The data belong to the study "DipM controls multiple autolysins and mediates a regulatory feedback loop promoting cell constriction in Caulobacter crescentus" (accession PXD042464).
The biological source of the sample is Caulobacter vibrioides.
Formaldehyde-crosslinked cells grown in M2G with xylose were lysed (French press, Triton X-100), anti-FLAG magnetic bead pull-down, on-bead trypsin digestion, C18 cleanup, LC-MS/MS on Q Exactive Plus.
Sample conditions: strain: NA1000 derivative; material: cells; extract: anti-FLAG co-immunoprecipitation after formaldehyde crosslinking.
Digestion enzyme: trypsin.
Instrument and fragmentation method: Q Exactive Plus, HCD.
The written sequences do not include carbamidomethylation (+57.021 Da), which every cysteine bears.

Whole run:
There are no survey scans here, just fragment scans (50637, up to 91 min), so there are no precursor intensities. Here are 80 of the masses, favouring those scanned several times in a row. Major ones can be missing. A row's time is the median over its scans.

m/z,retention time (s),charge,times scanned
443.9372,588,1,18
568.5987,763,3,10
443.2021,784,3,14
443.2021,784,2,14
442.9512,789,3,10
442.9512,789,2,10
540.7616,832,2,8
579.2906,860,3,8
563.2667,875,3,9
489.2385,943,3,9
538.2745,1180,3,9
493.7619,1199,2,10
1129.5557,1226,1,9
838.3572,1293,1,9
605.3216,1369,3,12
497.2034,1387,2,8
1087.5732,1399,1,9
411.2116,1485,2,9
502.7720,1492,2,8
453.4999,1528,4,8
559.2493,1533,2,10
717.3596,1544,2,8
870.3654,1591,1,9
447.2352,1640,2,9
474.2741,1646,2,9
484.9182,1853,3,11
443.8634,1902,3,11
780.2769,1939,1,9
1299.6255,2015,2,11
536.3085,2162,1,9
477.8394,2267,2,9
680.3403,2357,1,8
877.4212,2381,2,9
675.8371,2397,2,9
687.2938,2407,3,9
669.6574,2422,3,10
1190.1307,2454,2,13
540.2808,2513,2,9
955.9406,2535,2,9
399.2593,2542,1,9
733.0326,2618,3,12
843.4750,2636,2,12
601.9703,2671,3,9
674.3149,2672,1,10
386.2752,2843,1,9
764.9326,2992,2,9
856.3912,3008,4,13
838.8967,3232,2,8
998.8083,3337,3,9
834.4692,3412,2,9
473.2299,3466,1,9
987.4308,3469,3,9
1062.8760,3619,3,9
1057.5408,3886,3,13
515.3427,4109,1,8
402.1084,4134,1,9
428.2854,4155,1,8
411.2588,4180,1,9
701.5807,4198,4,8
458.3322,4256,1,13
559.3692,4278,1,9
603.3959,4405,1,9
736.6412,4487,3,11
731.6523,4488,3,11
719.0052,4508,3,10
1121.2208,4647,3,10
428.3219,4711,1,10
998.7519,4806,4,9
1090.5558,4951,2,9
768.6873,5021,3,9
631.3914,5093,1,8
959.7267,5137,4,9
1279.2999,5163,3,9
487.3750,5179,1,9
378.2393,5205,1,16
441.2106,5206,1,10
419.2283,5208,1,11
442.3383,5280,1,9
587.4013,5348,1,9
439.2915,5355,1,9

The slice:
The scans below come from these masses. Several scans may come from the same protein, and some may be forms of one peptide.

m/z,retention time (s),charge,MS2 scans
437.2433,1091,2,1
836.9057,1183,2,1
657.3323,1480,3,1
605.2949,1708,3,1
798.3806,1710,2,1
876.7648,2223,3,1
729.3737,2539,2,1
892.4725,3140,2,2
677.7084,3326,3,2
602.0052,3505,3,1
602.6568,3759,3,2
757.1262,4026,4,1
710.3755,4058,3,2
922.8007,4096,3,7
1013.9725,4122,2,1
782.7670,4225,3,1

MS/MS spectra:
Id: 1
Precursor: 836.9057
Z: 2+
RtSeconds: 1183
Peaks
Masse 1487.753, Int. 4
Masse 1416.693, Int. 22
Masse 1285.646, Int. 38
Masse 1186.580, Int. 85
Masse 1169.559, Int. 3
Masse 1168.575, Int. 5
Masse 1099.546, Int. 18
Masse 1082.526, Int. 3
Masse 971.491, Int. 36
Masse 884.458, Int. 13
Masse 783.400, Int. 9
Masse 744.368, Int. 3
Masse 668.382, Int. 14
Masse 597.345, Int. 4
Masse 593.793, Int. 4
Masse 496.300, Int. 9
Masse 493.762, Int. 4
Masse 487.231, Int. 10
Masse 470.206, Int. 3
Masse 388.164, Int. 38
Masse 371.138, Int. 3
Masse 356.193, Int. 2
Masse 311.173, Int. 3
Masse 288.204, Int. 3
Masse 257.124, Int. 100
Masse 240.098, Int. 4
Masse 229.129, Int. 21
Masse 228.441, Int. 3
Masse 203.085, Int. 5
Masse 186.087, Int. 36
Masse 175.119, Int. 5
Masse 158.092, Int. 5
Call: NAAMVSQSTDATHALR
P(correct): 99%
Protein: Methyl-accepting chemotaxis protein (CCNA_02402, A0A0H3CAJ9)
Identified fragments:
m/z 158.092: a2+
m/z 175.119: y1+
m/z 186.087: b2+
m/z 203.085: int(AM)
m/z 229.129: a3+
m/z 240.098: b3-NH3+
m/z 257.124: b3+
m/z 288.204: y2+
m/z 371.138: b4-NH3+
m/z 388.164: b4+
m/z 470.206: b5-NH3+
m/z 487.231: b5+
m/z 496.300: y4+
m/z 593.793: y11++
m/z 597.345: y5+
m/z 668.382: y6+
m/z 744.368: y14++
m/z 884.458: y8+
m/z 971.491: y9+
m/z 1082.526: y10-NH3+
m/z 1099.546: y10+
m/z 1168.575: y11-H2O+
m/z 1169.559: y11-NH3+
m/z 1186.580: y11+
m/z 1285.646: y12+
m/z 1416.693: y13+

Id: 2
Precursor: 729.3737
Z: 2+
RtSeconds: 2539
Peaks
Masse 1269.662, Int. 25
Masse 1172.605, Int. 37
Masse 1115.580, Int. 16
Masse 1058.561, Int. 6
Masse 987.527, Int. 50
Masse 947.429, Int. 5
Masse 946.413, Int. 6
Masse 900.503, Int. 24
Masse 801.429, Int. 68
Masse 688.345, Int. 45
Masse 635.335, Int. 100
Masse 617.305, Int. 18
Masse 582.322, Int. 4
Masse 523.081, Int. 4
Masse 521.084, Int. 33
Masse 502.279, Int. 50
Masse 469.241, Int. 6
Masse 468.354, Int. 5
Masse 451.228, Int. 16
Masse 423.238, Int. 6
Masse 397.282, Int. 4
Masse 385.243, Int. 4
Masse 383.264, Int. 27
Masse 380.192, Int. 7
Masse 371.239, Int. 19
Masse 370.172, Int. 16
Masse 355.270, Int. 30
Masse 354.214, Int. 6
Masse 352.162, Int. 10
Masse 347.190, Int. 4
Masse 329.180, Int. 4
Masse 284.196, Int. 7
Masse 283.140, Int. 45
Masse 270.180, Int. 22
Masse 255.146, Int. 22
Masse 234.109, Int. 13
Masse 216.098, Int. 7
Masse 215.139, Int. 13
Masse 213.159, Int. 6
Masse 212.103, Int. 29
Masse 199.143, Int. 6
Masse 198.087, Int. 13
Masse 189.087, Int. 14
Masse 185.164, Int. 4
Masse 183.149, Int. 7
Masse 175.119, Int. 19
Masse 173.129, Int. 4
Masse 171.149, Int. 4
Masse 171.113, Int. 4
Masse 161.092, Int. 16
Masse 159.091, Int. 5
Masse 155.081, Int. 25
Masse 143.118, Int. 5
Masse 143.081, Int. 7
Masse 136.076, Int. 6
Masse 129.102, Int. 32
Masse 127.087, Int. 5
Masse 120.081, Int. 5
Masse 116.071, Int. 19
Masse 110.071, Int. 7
Call: STPGGASVLADMPVR
P(correct): 99%
Protein: Signal peptide peptidase A (sppA, A0A0H3C8B4)
Identified fragments:
m/z 127.087: int(PG-CO)
m/z 155.081: int(PG)
m/z 161.092: a2+
m/z 175.119: y1+
m/z 185.164: int(VL-CO)
m/z 189.087: b2+
m/z 198.087: int(GAS-H2O)
m/z 212.103: int(PGG)
m/z 213.159: int(VL)
m/z 216.098: int(GAS)
m/z 283.140: int(PGGA)
m/z 284.196: int(VLA)
m/z 354.214: y3-NH3+
m/z 370.172: int(PGGAS)
m/z 371.239: y3+
m/z 469.241: int(PGGASV)
m/z 502.279: y4+
m/z 617.305: y5+
m/z 635.335: y13++
m/z 688.345: y6+
m/z 801.429: y7+
m/z 900.503: y8+
m/z 987.527: y9+
m/z 1058.561: y10+
m/z 1115.580: y11+
m/z 1172.605: y12+
m/z 1269.662: y13+

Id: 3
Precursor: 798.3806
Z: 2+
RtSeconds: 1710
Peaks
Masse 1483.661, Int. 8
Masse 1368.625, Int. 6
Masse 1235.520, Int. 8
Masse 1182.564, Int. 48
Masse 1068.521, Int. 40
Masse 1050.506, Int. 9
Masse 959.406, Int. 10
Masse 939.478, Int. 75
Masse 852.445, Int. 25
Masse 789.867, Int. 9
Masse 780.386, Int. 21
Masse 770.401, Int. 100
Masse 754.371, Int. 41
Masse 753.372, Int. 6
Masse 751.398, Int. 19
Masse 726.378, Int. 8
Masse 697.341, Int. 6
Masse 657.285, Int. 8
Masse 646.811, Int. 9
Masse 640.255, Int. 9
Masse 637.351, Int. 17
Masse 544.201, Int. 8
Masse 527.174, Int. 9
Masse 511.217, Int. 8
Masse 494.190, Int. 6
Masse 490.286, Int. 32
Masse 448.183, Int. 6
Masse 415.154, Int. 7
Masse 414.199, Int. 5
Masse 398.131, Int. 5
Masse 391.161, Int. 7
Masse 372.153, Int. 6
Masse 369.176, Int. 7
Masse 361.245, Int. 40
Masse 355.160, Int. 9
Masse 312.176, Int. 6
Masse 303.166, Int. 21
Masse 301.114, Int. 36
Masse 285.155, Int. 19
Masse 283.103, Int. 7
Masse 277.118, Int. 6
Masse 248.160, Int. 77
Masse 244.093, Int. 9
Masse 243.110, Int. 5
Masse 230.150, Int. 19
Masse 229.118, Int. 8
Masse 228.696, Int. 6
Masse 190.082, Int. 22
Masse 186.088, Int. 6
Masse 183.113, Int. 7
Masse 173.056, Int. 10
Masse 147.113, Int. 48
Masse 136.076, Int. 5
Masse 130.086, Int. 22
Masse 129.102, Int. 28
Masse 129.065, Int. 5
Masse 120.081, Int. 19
Call: LN[Deamidated]GQNESTNFELTK
P(correct): 90%
Not ruled out: LNGQ[Deamidated]NESTNFELTK (5%)
These differ only in where the modification sits.
Protein: Cell division coordinator CpoB (ybgF, A0A0H3CBB8)
Identified fragments, taking the likeliest candidate:
m/z 120.081: imm. F
m/z 129.102: y1-H2O+
m/z 130.086: y1-NH3+
m/z 147.113: y1+
m/z 173.056: int(N[Deamidated]G)
m/z 186.088: int(GQ)
m/z 229.118: b2+
m/z 230.150: y2-H2O+
m/z 243.110: int(QN)
m/z 244.093: int(NE)
m/z 248.160: y2+
m/z 277.118: int(FE)
m/z 301.114: int(N[Deamidated]GQ)
m/z 361.245: y3+
m/z 372.153: int(QNE)
m/z 391.161: int(NFE)
m/z 414.199: b4+
m/z 415.154: int(N[Deamidated]GQN)
m/z 490.286: y4+
m/z 511.217: b5-NH3+
m/z 637.351: y5+
m/z 640.255: b6-NH3+
m/z 646.811: y11-H2O++
m/z 657.285: b6+
m/z 751.398: y6+
m/z 789.867: precursor-NH3++
m/z 852.445: y7+
m/z 939.478: y8+
m/z 959.406: b9+
m/z 1050.506: y9-H2O+
m/z 1068.521: y9+
m/z 1182.564: y10+
m/z 1235.520: b11+

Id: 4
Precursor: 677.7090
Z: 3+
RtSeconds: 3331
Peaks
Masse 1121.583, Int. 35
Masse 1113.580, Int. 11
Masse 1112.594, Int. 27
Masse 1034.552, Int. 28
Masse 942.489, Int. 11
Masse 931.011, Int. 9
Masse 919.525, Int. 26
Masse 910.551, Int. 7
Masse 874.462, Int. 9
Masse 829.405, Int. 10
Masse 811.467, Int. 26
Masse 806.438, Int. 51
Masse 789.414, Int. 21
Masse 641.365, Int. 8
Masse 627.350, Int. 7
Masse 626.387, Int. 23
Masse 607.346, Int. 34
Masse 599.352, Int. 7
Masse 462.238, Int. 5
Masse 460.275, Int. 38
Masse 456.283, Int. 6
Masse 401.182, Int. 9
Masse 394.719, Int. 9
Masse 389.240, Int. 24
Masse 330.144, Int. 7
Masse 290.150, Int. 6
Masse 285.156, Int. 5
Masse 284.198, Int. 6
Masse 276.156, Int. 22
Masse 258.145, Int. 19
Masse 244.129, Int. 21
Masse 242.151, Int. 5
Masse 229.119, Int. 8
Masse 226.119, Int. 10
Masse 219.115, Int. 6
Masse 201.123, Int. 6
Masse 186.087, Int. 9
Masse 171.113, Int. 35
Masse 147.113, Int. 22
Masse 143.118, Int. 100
Call: GLIDKVGQVSDIQAFALEK
P(correct): 99%
Protein: Signal peptide peptidase A (sppA, A0A0H3C8B4)
Identified fragments:
m/z 143.118: a2+
m/z 147.113: y1+
m/z 171.113: b2+
m/z 186.087: int(GQ)
m/z 201.123: int(ID-CO)
m/z 219.115: int(AF)
m/z 229.119: int(ID)
m/z 242.151: int(IQ)
m/z 244.129: int(DK)
m/z 258.145: y2-H2O+
m/z 276.156: y2+
m/z 284.198: b3+
m/z 285.156: int(VGQ)
m/z 290.150: int(AFA)
m/z 389.240: y3+
m/z 394.719: y7-H2O++
m/z 456.283: int(IDKV)
m/z 460.275: y4+
m/z 607.346: y5+
m/z 626.387: b6+
m/z 789.414: y7-NH3+
m/z 806.438: y7+
m/z 811.467: b8+
m/z 874.462: y16++
m/z 919.525: y8+
m/z 931.011: y17++
m/z 1034.552: y9+
m/z 1112.594: b11+
m/z 1121.583: y10+

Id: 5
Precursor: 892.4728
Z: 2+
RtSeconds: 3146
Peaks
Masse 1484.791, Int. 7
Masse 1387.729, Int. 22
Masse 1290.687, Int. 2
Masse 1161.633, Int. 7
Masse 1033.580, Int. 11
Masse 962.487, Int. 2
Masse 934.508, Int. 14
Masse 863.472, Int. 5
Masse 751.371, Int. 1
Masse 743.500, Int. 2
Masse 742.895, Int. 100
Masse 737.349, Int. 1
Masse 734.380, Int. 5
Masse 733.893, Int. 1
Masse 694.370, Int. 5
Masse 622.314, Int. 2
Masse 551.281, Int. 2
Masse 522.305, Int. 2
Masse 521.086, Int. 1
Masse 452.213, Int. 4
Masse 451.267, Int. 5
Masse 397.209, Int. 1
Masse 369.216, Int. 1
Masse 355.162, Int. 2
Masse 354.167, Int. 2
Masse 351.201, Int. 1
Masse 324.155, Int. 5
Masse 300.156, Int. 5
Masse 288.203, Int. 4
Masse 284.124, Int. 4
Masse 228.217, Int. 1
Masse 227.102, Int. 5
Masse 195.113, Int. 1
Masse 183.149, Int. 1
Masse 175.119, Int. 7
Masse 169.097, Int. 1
Call: ADLPPEQVANNLAYLR
P(correct): 99%
Protein: Flp pilus assembly protein TadD (CCNA_03033, A0A0H3CAK5)
Identified fragments:
m/z 175.119: y1+
m/z 195.113: int(PP)
m/z 227.102: int(PE)
m/z 288.203: y2+
m/z 300.156: b3+
m/z 324.155: int(PPE)
m/z 355.162: int(PEQ)
m/z 369.216: a4+
m/z 397.209: b4+
m/z 451.267: y3+
m/z 452.213: int(PPEQ)
m/z 522.305: y4+
m/z 551.281: int(PPEQV)
m/z 694.370: y12++
m/z 733.893: y13-H2O++
m/z 734.380: y13-NH3++
m/z 742.895: y13++
m/z 751.371: b7+
m/z 863.472: y7+
m/z 934.508: y8+
m/z 1033.580: y9+
m/z 1161.633: y10+
m/z 1290.687: y11+
m/z 1387.729: y12+
m/z 1484.791: y13+

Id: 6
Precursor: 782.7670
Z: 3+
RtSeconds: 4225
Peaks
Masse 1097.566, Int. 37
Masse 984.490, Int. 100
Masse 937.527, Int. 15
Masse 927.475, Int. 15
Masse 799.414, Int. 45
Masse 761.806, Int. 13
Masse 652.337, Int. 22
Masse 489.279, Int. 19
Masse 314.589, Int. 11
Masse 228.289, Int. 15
Call: AIKPVIDAEIGAALGQFYSQVR
P(correct): 90%
Protein: Methyl-accepting chemotaxis protein (CCNA_02402, A0A0H3CAJ9)
Identified fragments:
m/z 489.279: y4+
m/z 652.337: y5+
m/z 799.414: y6+
m/z 927.475: y7+
m/z 937.527: b9+
m/z 984.490: y8+
m/z 1097.566: y9+

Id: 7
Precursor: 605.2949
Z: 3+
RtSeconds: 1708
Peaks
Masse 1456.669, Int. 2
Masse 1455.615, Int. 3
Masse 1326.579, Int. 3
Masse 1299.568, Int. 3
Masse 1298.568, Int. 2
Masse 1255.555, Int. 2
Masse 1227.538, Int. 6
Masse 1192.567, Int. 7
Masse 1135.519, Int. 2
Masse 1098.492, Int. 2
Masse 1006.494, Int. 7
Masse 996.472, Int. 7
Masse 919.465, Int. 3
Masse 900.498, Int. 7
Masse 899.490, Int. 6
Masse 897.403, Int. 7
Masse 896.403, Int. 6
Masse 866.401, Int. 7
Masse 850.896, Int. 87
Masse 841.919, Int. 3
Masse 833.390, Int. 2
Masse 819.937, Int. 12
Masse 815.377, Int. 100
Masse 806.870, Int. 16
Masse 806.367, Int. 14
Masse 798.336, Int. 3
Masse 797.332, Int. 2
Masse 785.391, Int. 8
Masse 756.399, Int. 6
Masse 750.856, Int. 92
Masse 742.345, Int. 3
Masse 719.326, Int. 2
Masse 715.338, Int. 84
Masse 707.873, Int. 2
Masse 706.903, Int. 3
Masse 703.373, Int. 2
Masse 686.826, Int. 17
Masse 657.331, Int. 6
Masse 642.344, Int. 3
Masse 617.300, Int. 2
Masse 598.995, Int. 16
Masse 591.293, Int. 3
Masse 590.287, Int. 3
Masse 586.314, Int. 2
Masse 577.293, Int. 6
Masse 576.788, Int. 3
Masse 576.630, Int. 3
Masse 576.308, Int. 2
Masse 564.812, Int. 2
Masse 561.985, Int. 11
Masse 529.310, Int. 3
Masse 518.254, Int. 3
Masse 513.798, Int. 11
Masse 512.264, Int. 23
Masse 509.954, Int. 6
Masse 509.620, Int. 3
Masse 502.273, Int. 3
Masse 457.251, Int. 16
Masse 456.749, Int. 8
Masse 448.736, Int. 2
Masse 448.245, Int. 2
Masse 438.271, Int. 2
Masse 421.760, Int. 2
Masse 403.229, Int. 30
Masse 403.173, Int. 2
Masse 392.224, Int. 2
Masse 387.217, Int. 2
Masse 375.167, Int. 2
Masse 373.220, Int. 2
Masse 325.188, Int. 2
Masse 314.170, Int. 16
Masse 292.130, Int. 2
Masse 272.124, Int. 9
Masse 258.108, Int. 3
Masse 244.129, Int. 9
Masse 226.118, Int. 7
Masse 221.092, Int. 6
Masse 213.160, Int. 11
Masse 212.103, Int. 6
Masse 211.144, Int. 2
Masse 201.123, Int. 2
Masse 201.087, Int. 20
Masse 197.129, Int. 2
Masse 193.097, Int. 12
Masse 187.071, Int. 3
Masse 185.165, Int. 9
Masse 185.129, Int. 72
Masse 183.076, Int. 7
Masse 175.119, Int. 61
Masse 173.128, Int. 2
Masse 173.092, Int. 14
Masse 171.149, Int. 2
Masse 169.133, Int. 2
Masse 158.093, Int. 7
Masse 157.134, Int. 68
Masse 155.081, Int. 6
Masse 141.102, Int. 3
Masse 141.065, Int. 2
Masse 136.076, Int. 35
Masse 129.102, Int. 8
Call: IAEAGYGESYVRDVER
P(correct): 99%
Protein: Methyl-accepting chemotaxis protein (CCNA_02402, A0A0H3CAJ9)
Identified fragments:
m/z 136.076: imm. Y
m/z 157.134: a2+
m/z 158.093: y1-NH3+
m/z 173.092: int(AE-CO)
m/z 175.119: y1+
m/z 183.076: int(AE-H2O)
m/z 185.129: b2+
m/z 187.071: int(GE)
m/z 193.097: int(GY-CO)
m/z 201.087: int(AE)
m/z 221.092: int(GY)
m/z 258.108: int(EAG)
m/z 272.124: int(AEA)
m/z 292.130: int(AGY)
m/z 314.170: b3+
m/z 387.217: y6++
m/z 403.229: y3+
m/z 512.264: y8++
m/z 518.254: y4+
m/z 576.788: y9++
m/z 657.331: y5-NH3+
m/z 686.826: y11++
m/z 715.338: y12++
m/z 742.345: y13-NH3++
m/z 750.856: y13++
m/z 756.399: y6-NH3+
m/z 806.367: y14-H2O++
m/z 806.870: y14-NH3++
m/z 815.377: y14++
m/z 850.896: y15++
m/z 919.465: y7-NH3+
m/z 1006.494: y8-NH3+
m/z 1192.567: y10-NH3+

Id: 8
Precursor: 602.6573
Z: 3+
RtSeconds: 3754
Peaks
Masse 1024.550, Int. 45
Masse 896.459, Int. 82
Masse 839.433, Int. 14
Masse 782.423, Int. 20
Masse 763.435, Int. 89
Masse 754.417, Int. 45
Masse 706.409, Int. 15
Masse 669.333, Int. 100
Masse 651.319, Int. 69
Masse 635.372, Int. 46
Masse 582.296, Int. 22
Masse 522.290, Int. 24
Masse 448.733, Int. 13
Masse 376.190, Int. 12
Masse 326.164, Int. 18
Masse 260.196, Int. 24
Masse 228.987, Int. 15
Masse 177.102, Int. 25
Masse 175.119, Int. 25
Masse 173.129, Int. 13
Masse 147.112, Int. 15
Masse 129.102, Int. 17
Call: RPGAEASLGGFGALFDLK
P(correct): 99%
Protein: Phosphoribosylformylglycinamidine cyclo-ligase (purM, A0A0H3C924)
Identified fragments:
m/z 129.102: y1-H2O+
m/z 147.112: y1+
m/z 260.196: y2+
m/z 326.164: b7-H2O++
m/z 448.733: b10++
m/z 522.290: y4+
m/z 582.296: b6+
m/z 635.372: y5+
m/z 651.319: b7-H2O+
m/z 669.333: b7+
m/z 706.409: y6+
m/z 754.417: a8+
m/z 763.435: y7+
m/z 782.423: b8+
m/z 839.433: b9+
m/z 896.459: b10+
m/z 1024.550: y10+

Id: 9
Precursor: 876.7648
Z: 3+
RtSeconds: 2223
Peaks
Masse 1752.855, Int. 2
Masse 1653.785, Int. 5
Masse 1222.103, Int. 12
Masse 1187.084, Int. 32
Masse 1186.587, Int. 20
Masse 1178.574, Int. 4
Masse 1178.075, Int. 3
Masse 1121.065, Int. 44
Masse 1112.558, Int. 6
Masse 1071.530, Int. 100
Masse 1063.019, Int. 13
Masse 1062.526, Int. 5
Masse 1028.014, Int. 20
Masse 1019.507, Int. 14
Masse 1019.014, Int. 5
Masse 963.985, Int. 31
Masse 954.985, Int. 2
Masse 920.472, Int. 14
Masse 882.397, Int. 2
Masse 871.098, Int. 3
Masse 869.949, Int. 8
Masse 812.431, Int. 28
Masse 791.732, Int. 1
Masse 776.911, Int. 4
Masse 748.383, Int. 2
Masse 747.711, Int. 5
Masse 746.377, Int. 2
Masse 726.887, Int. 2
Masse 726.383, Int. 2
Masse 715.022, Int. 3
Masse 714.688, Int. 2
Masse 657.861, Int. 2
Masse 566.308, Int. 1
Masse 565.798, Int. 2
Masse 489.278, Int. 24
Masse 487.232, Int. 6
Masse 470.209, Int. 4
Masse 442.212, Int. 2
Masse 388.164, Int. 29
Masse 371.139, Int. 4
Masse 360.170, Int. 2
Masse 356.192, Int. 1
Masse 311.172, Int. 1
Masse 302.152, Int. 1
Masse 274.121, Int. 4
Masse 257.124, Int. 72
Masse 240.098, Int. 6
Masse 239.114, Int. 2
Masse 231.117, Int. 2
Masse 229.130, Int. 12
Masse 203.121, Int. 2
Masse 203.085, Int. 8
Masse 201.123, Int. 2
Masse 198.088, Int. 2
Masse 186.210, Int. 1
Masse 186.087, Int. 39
Relative to scan 1, this peptide measures about 955.48 Da heavier. Recurring here: that scan's b2+, b3+, b4+ and b5+. Shifted by that mass, divided by the ion's charge: that scan's y11++ to 1071.530 (y20++ here), y14++ to 1222.103 (y23++ here).
Call: NAAMVSQSTDATHALRVEAADLSNR
P(correct): 99%
Protein: Methyl-accepting chemotaxis protein (CCNA_02402, A0A0H3CAJ9)
Identified fragments:
m/z 186.087: b2+
m/z 201.123: int(LS)
m/z 203.085: int(AM)
m/z 203.121: int(MV-CO)
m/z 229.130: a3+
m/z 231.117: int(MV)
m/z 239.114: b3-H2O+
m/z 240.098: b3-NH3+
m/z 257.124: b3+
m/z 274.121: int(AAM)
m/z 302.152: int(AMV)
m/z 360.170: a4+
m/z 371.139: b4-NH3+
m/z 388.164: b4+
m/z 470.209: b5-NH3+
m/z 487.232: b5+
m/z 489.278: y4+
m/z 565.798: y10++
m/z 657.861: y12++
m/z 726.383: y13++
m/z 726.887: y13++ isotope
m/z 746.377: y7+
m/z 776.911: y14++
m/z 812.431: y15++
m/z 869.949: y16++
m/z 871.098: precursor-NH3+++
m/z 920.472: y17++
m/z 954.985: y18-H2O++
m/z 963.985: y18++
m/z 1019.014: y19-H2O++
m/z 1019.507: y19-NH3++
m/z 1028.014: y19++
m/z 1062.526: y20-H2O++
m/z 1063.019: y20-NH3++
m/z 1071.530: y20++
m/z 1121.065: y21++
m/z 1178.075: y22-NH3++
m/z 1178.574: y22-NH3++ isotope
m/z 1186.587: y22++
m/z 1187.084: y22++ isotope
m/z 1222.103: y23++

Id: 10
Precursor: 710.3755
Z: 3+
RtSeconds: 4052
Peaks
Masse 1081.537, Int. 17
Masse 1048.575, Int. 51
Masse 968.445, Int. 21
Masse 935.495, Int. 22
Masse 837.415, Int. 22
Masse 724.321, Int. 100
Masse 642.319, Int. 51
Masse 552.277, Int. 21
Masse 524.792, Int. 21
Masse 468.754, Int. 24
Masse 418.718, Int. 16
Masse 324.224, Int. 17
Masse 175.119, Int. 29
Call: ALGREDPPVLIMLGDYVDR
P(correct): 99%
Protein: Metallophosphatase family protein (CCNA_00167, A0A0H3C3X6)
Identified fragments:
m/z 175.119: y1+
m/z 418.718: b8++
m/z 524.792: b10++
m/z 552.277: y4+
m/z 642.319: b6+
m/z 724.321: y6+
m/z 837.415: y7+
m/z 935.495: b9+
m/z 968.445: y8+
m/z 1048.575: b10+
m/z 1081.537: y9+

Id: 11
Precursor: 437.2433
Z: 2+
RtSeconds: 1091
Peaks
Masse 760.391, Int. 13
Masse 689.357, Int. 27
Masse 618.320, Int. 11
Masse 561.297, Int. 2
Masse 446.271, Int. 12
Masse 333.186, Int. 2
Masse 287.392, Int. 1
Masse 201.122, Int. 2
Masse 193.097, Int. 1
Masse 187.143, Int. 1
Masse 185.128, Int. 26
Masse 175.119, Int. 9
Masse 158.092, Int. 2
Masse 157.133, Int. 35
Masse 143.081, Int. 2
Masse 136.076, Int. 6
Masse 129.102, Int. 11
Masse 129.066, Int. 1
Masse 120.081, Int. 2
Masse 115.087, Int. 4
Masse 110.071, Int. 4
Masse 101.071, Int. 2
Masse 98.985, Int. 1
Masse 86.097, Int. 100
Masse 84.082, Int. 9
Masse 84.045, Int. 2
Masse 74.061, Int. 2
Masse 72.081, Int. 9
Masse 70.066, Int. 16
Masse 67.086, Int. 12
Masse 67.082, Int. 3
Call: LAAGDLSAR
P(correct): 99%
Protein: Methyl-accepting chemotaxis protein (CCNA_02402, A0A0H3CAJ9)
Identified fragments:
m/z 86.097: imm. L/I
m/z 101.071: int(AG-CO)
m/z 115.087: int(AA-CO)
m/z 129.066: int(AG)
m/z 143.081: int(AA)
m/z 157.133: a2+
m/z 158.092: y1-NH3+
m/z 175.119: y1+
m/z 185.128: b2+
m/z 201.122: int(LS)
m/z 333.186: y3+
m/z 446.271: y4+
m/z 561.297: y5+
m/z 618.320: y6+
m/z 689.357: y7+
m/z 760.391: y8+

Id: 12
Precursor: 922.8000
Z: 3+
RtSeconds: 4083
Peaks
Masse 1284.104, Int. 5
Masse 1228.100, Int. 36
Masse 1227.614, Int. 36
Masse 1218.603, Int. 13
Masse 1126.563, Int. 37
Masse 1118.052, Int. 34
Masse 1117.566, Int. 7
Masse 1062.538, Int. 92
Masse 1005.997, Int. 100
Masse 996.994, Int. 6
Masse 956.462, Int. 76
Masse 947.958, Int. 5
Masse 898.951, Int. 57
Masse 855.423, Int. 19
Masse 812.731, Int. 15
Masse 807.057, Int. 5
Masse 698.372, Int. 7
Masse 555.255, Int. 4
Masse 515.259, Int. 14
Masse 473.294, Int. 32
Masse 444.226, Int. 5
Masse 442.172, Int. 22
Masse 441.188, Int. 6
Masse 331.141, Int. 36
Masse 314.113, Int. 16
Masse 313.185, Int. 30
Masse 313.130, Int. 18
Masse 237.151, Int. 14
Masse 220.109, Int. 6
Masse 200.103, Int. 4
Call: VNAVAPGM[Oxidation]VDTRMIDGFGDM[Oxidation]LGALKR
P(correct): 35%
Not ruled out: VNAVAPGM[Oxidation]VDTRM[Oxidation]IDGFGDMLGALKR (25%)
These differ only in where the modification sits.
Protein: D-xylose 1-dehydrogenase (CCNA_01880, A0A0H3CAJ0), if the peptide is right
Identified fragments, taking the likeliest candidate:
m/z 855.423: b9+
m/z 898.951: y16++
m/z 947.958: y17-NH3++
m/z 956.462: y17++
m/z 996.994: y18-H2O++
m/z 1005.997: y18++

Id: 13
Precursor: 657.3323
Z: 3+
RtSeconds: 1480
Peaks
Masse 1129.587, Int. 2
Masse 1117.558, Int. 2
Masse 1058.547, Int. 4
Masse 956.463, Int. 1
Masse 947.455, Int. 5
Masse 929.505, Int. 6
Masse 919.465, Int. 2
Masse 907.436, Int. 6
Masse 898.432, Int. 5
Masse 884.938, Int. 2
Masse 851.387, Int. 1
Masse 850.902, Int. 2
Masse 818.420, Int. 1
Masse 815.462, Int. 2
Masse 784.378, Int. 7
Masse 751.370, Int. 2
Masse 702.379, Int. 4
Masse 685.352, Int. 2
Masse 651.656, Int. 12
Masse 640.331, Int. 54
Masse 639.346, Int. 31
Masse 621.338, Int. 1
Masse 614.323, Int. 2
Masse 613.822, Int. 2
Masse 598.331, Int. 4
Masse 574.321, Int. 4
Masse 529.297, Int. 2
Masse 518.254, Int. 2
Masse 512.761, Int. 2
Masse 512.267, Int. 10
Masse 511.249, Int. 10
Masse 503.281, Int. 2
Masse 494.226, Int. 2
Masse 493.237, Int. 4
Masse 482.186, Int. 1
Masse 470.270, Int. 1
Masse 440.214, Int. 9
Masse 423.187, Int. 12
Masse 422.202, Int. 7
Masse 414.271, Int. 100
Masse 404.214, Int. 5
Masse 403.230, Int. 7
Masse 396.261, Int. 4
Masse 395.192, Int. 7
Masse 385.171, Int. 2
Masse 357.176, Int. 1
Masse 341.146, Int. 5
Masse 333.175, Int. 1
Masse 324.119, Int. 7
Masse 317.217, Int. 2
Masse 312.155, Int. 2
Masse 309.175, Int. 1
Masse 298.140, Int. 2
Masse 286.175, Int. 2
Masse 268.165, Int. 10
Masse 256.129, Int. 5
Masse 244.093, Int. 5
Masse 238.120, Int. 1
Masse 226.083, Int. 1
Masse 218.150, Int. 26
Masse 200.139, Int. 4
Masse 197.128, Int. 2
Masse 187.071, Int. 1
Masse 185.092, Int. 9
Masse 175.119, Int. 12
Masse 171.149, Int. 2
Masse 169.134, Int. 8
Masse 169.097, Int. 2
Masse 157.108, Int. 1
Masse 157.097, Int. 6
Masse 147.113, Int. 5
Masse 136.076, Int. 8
Compared with scan 7, the neutral mass is about 156.11 Da heavier. Shared peaks include that scan's y1+, y3+, y4+, y8++ and y15++.
Call: RIAEAGYGESYVRDVER
P(correct): 99%
Protein: Methyl-accepting chemotaxis protein (CCNA_02402, A0A0H3CAJ9)
Identified fragments:
m/z 136.076: imm. Y
m/z 157.108: y1-H2O+
m/z 175.119: y1+
m/z 403.230: y3+
m/z 470.270: b4+
m/z 512.267: y8++
m/z 518.254: y4+
m/z 598.331: b6+
m/z 651.656: precursor-NH3+++
m/z 784.378: b14++
m/z 818.420: b8+
m/z 850.902: y15++
m/z 898.432: b16++
m/z 907.436: y16++
m/z 919.465: y7-NH3+
m/z 947.455: b9+

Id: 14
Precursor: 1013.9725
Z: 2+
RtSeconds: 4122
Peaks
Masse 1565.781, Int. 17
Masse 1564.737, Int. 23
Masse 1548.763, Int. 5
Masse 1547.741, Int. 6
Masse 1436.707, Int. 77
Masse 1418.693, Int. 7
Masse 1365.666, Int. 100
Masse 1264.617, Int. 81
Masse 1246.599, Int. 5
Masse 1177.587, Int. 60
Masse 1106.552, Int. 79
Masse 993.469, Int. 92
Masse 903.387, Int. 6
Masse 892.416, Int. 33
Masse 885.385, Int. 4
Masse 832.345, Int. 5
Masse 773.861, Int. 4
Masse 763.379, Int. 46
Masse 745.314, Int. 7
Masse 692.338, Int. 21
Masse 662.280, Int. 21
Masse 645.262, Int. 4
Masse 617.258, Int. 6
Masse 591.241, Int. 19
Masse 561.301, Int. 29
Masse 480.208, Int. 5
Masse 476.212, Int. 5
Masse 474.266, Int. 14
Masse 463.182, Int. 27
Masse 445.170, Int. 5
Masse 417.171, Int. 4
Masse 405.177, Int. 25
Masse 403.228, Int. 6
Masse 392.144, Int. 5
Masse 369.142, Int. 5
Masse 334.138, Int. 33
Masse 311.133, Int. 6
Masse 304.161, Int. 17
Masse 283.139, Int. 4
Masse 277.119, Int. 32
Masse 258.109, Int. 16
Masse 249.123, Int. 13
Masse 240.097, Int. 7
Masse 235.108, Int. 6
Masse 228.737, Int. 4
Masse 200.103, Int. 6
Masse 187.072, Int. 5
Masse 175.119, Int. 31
Call: ADFEQATSALTEAMSAVER
P(correct): 99%
Protein: Methyl-accepting chemotaxis protein (CCNA_02402, A0A0H3CAJ9)
Identified fragments:
m/z 175.119: y1+
m/z 187.072: b2+
m/z 200.103: int(QA)
m/z 240.097: int(EQ-H2O)
m/z 249.123: int(FE-CO)
m/z 258.109: int(EQ)
m/z 277.119: int(FE)
m/z 304.161: y2+
m/z 334.138: b3+
m/z 392.144: int(DFE)
m/z 403.228: y3+
m/z 405.177: int(FEQ)
m/z 445.170: b4-H2O+
m/z 463.182: b4+
m/z 474.266: y4+
m/z 476.212: int(FEQA)
m/z 561.301: y5+
m/z 591.241: b5+
m/z 662.280: b6+
m/z 692.338: y6+
m/z 745.314: b7-H2O+
m/z 763.379: y7+
m/z 832.345: b8-H2O+
m/z 892.416: y8+
m/z 903.387: b9-H2O+
m/z 993.469: y9+
m/z 1106.552: y10+
m/z 1177.587: y11+
m/z 1246.599: y12-H2O+
m/z 1264.617: y12+
m/z 1365.666: y13+
m/z 1418.693: y14-H2O+
m/z 1436.707: y14+
m/z 1547.741: y15-NH3+

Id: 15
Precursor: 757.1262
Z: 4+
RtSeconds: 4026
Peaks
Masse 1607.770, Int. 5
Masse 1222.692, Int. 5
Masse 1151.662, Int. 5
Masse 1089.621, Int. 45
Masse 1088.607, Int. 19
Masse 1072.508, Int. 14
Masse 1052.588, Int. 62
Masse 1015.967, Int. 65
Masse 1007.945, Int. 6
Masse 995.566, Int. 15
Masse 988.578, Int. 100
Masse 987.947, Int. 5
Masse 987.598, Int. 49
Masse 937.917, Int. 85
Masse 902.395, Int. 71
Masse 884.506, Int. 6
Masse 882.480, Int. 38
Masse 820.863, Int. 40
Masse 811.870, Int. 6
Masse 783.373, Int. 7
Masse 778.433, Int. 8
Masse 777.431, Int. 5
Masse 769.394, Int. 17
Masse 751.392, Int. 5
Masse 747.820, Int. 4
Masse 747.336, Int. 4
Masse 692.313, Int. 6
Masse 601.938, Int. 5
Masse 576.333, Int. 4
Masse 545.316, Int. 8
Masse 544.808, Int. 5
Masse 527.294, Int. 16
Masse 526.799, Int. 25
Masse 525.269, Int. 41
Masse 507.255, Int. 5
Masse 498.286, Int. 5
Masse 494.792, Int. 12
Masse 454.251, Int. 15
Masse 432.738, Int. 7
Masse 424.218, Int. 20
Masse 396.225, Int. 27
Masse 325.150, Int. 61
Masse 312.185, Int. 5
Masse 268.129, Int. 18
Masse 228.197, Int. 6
Call: DWRPLTLLGVAYEQAERDEEAEAAHR
P(correct): 90%
Protein: Flp pilus assembly protein TadD (CCNA_03033, A0A0H3CAK5)
Identified fragments:
m/z 432.738: b7-H2O++
m/z 454.251: y4+
m/z 498.286: b8++
m/z 526.799: b9++
m/z 576.333: b10++
m/z 601.938: y15+++
m/z 692.313: y12++
m/z 747.336: y13-H2O++
m/z 747.820: y13-NH3++
m/z 751.392: b6-H2O+
m/z 769.394: b6+
m/z 783.373: y7+
m/z 811.870: y14-H2O++
m/z 820.863: y14++
m/z 882.480: b7+
m/z 902.395: y15++
m/z 937.917: y16++
m/z 995.566: b8+
m/z 1015.967: y18++
m/z 1052.588: b9+
m/z 1072.508: y19++
m/z 1151.662: b10+
m/z 1222.692: b11+

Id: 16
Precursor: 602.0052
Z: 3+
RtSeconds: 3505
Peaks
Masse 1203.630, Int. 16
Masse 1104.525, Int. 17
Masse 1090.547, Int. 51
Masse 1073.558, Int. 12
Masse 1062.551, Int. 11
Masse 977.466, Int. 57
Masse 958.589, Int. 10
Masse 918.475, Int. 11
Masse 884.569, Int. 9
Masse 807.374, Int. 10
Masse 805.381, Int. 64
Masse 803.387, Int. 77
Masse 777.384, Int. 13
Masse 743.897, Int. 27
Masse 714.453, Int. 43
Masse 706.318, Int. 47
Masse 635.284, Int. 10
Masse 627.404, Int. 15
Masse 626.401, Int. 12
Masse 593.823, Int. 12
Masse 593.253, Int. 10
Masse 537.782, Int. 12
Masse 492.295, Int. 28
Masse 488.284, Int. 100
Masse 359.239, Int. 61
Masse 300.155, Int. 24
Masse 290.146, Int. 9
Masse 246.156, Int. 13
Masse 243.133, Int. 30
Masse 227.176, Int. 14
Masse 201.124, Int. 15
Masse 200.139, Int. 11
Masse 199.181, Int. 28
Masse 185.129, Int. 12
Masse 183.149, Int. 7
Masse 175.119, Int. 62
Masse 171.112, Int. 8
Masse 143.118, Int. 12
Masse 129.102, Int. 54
Call: GLIAHPDDTGLLLELAR
P(correct): 99%
Protein: Flp pilus assembly protein TadD (CCNA_03033, A0A0H3CAK5)
Identified fragments:
m/z 143.118: a2+
m/z 171.112: b2+
m/z 175.119: y1+
m/z 185.129: int(IA)
m/z 199.181: int(LI-CO)
m/z 227.176: int(LI)
m/z 243.133: int(LE)
m/z 246.156: y2+
m/z 359.239: y3+
m/z 488.284: y4+
m/z 492.295: b5+
m/z 714.453: y6+
m/z 884.569: y8+
m/z 977.466: b10+
m/z 1062.551: a11+
m/z 1090.547: b11+
m/z 1203.630: b12+
Likely interfering peptide: YRDEAAVIADLLAAKPLSSEDR [z=4] - y2+ 290.146, y5+ 593.253, b6+ 706.318, y7+ 803.387, b7+ 805.381, y10+ 1073.558, b10+ 1104.525

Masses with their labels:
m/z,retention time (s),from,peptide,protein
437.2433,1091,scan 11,LAAGDLSAR,Methyl-accepting chemotaxis protein (A0A0H3CAJ9)
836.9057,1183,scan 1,NAAMVSQSTDATHALR,Methyl-accepting chemotaxis protein (A0A0H3CAJ9)
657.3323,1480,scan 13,RIAEAGYGESYVRDVER,Methyl-accepting chemotaxis protein (A0A0H3CAJ9)
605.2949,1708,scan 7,IAEAGYGESYVRDVER,Methyl-accepting chemotaxis protein (A0A0H3CAJ9)
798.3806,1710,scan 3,LN[Deamidated]GQNESTNFELTK (site uncertain),ybgF
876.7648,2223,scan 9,NAAMVSQSTDATHALRVEAADLSNR,Methyl-accepting chemotaxis protein (A0A0H3CAJ9)
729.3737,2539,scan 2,STPGGASVLADMPVR,sppA
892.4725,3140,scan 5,ADLPPEQVANNLAYLR,Flp pilus assembly protein TadD (A0A0H3CAK5)
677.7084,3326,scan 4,GLIDKVGQVSDIQAFALEK,sppA
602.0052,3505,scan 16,GLIAHPDDTGLLLELAR,Flp pilus assembly protein TadD (A0A0H3CAK5)
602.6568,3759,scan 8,RPGAEASLGGFGALFDLK,purM
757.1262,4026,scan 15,DWRPLTLLGVAYEQAERDEEAEAAHR,Flp pilus assembly protein TadD (A0A0H3CAK5)
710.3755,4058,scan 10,ALGREDPPVLIMLGDYVDR,Metallophosphatase family protein (A0A0H3C3X6)
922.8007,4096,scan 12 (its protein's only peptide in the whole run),VNAVAPGM[Oxidation]VDTRMIDGFGDM[Oxidation]LGALKR (only a guess),"D-xylose 1-dehydrogenase (A0A0H3CAJ0), if the peptide is right (rests on one peptide)"
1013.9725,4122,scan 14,ADFEQATSALTEAMSAVER,Methyl-accepting chemotaxis protein (A0A0H3CAJ9)
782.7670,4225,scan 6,AIKPVIDAEIGAALGQFYSQVR,Methyl-accepting chemotaxis protein (A0A0H3CAJ9)

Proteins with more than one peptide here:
- Scans 1, 6, 7, 9, 11, 13 and 14: 7 peptides of Methyl-accepting chemotaxis protein (CCNA_02402, A0A0H3CAJ9). These scans cover residues 26-47, 75-91, 197-205, 219-237 and 452-476 of its 514 residues.
- Scans 2 and 4: 2 peptides of Signal peptide peptidase A (sppA, A0A0H3C8B4). These scans cover residues 252-270 and 580-594 of its 594 residues.
- Scans 5, 15 and 16: 3 peptides of Flp pilus assembly protein TadD (CCNA_03033, A0A0H3CAK5). These scans cover residues 103-119, 144-169 and 238-253 of its 274 residues.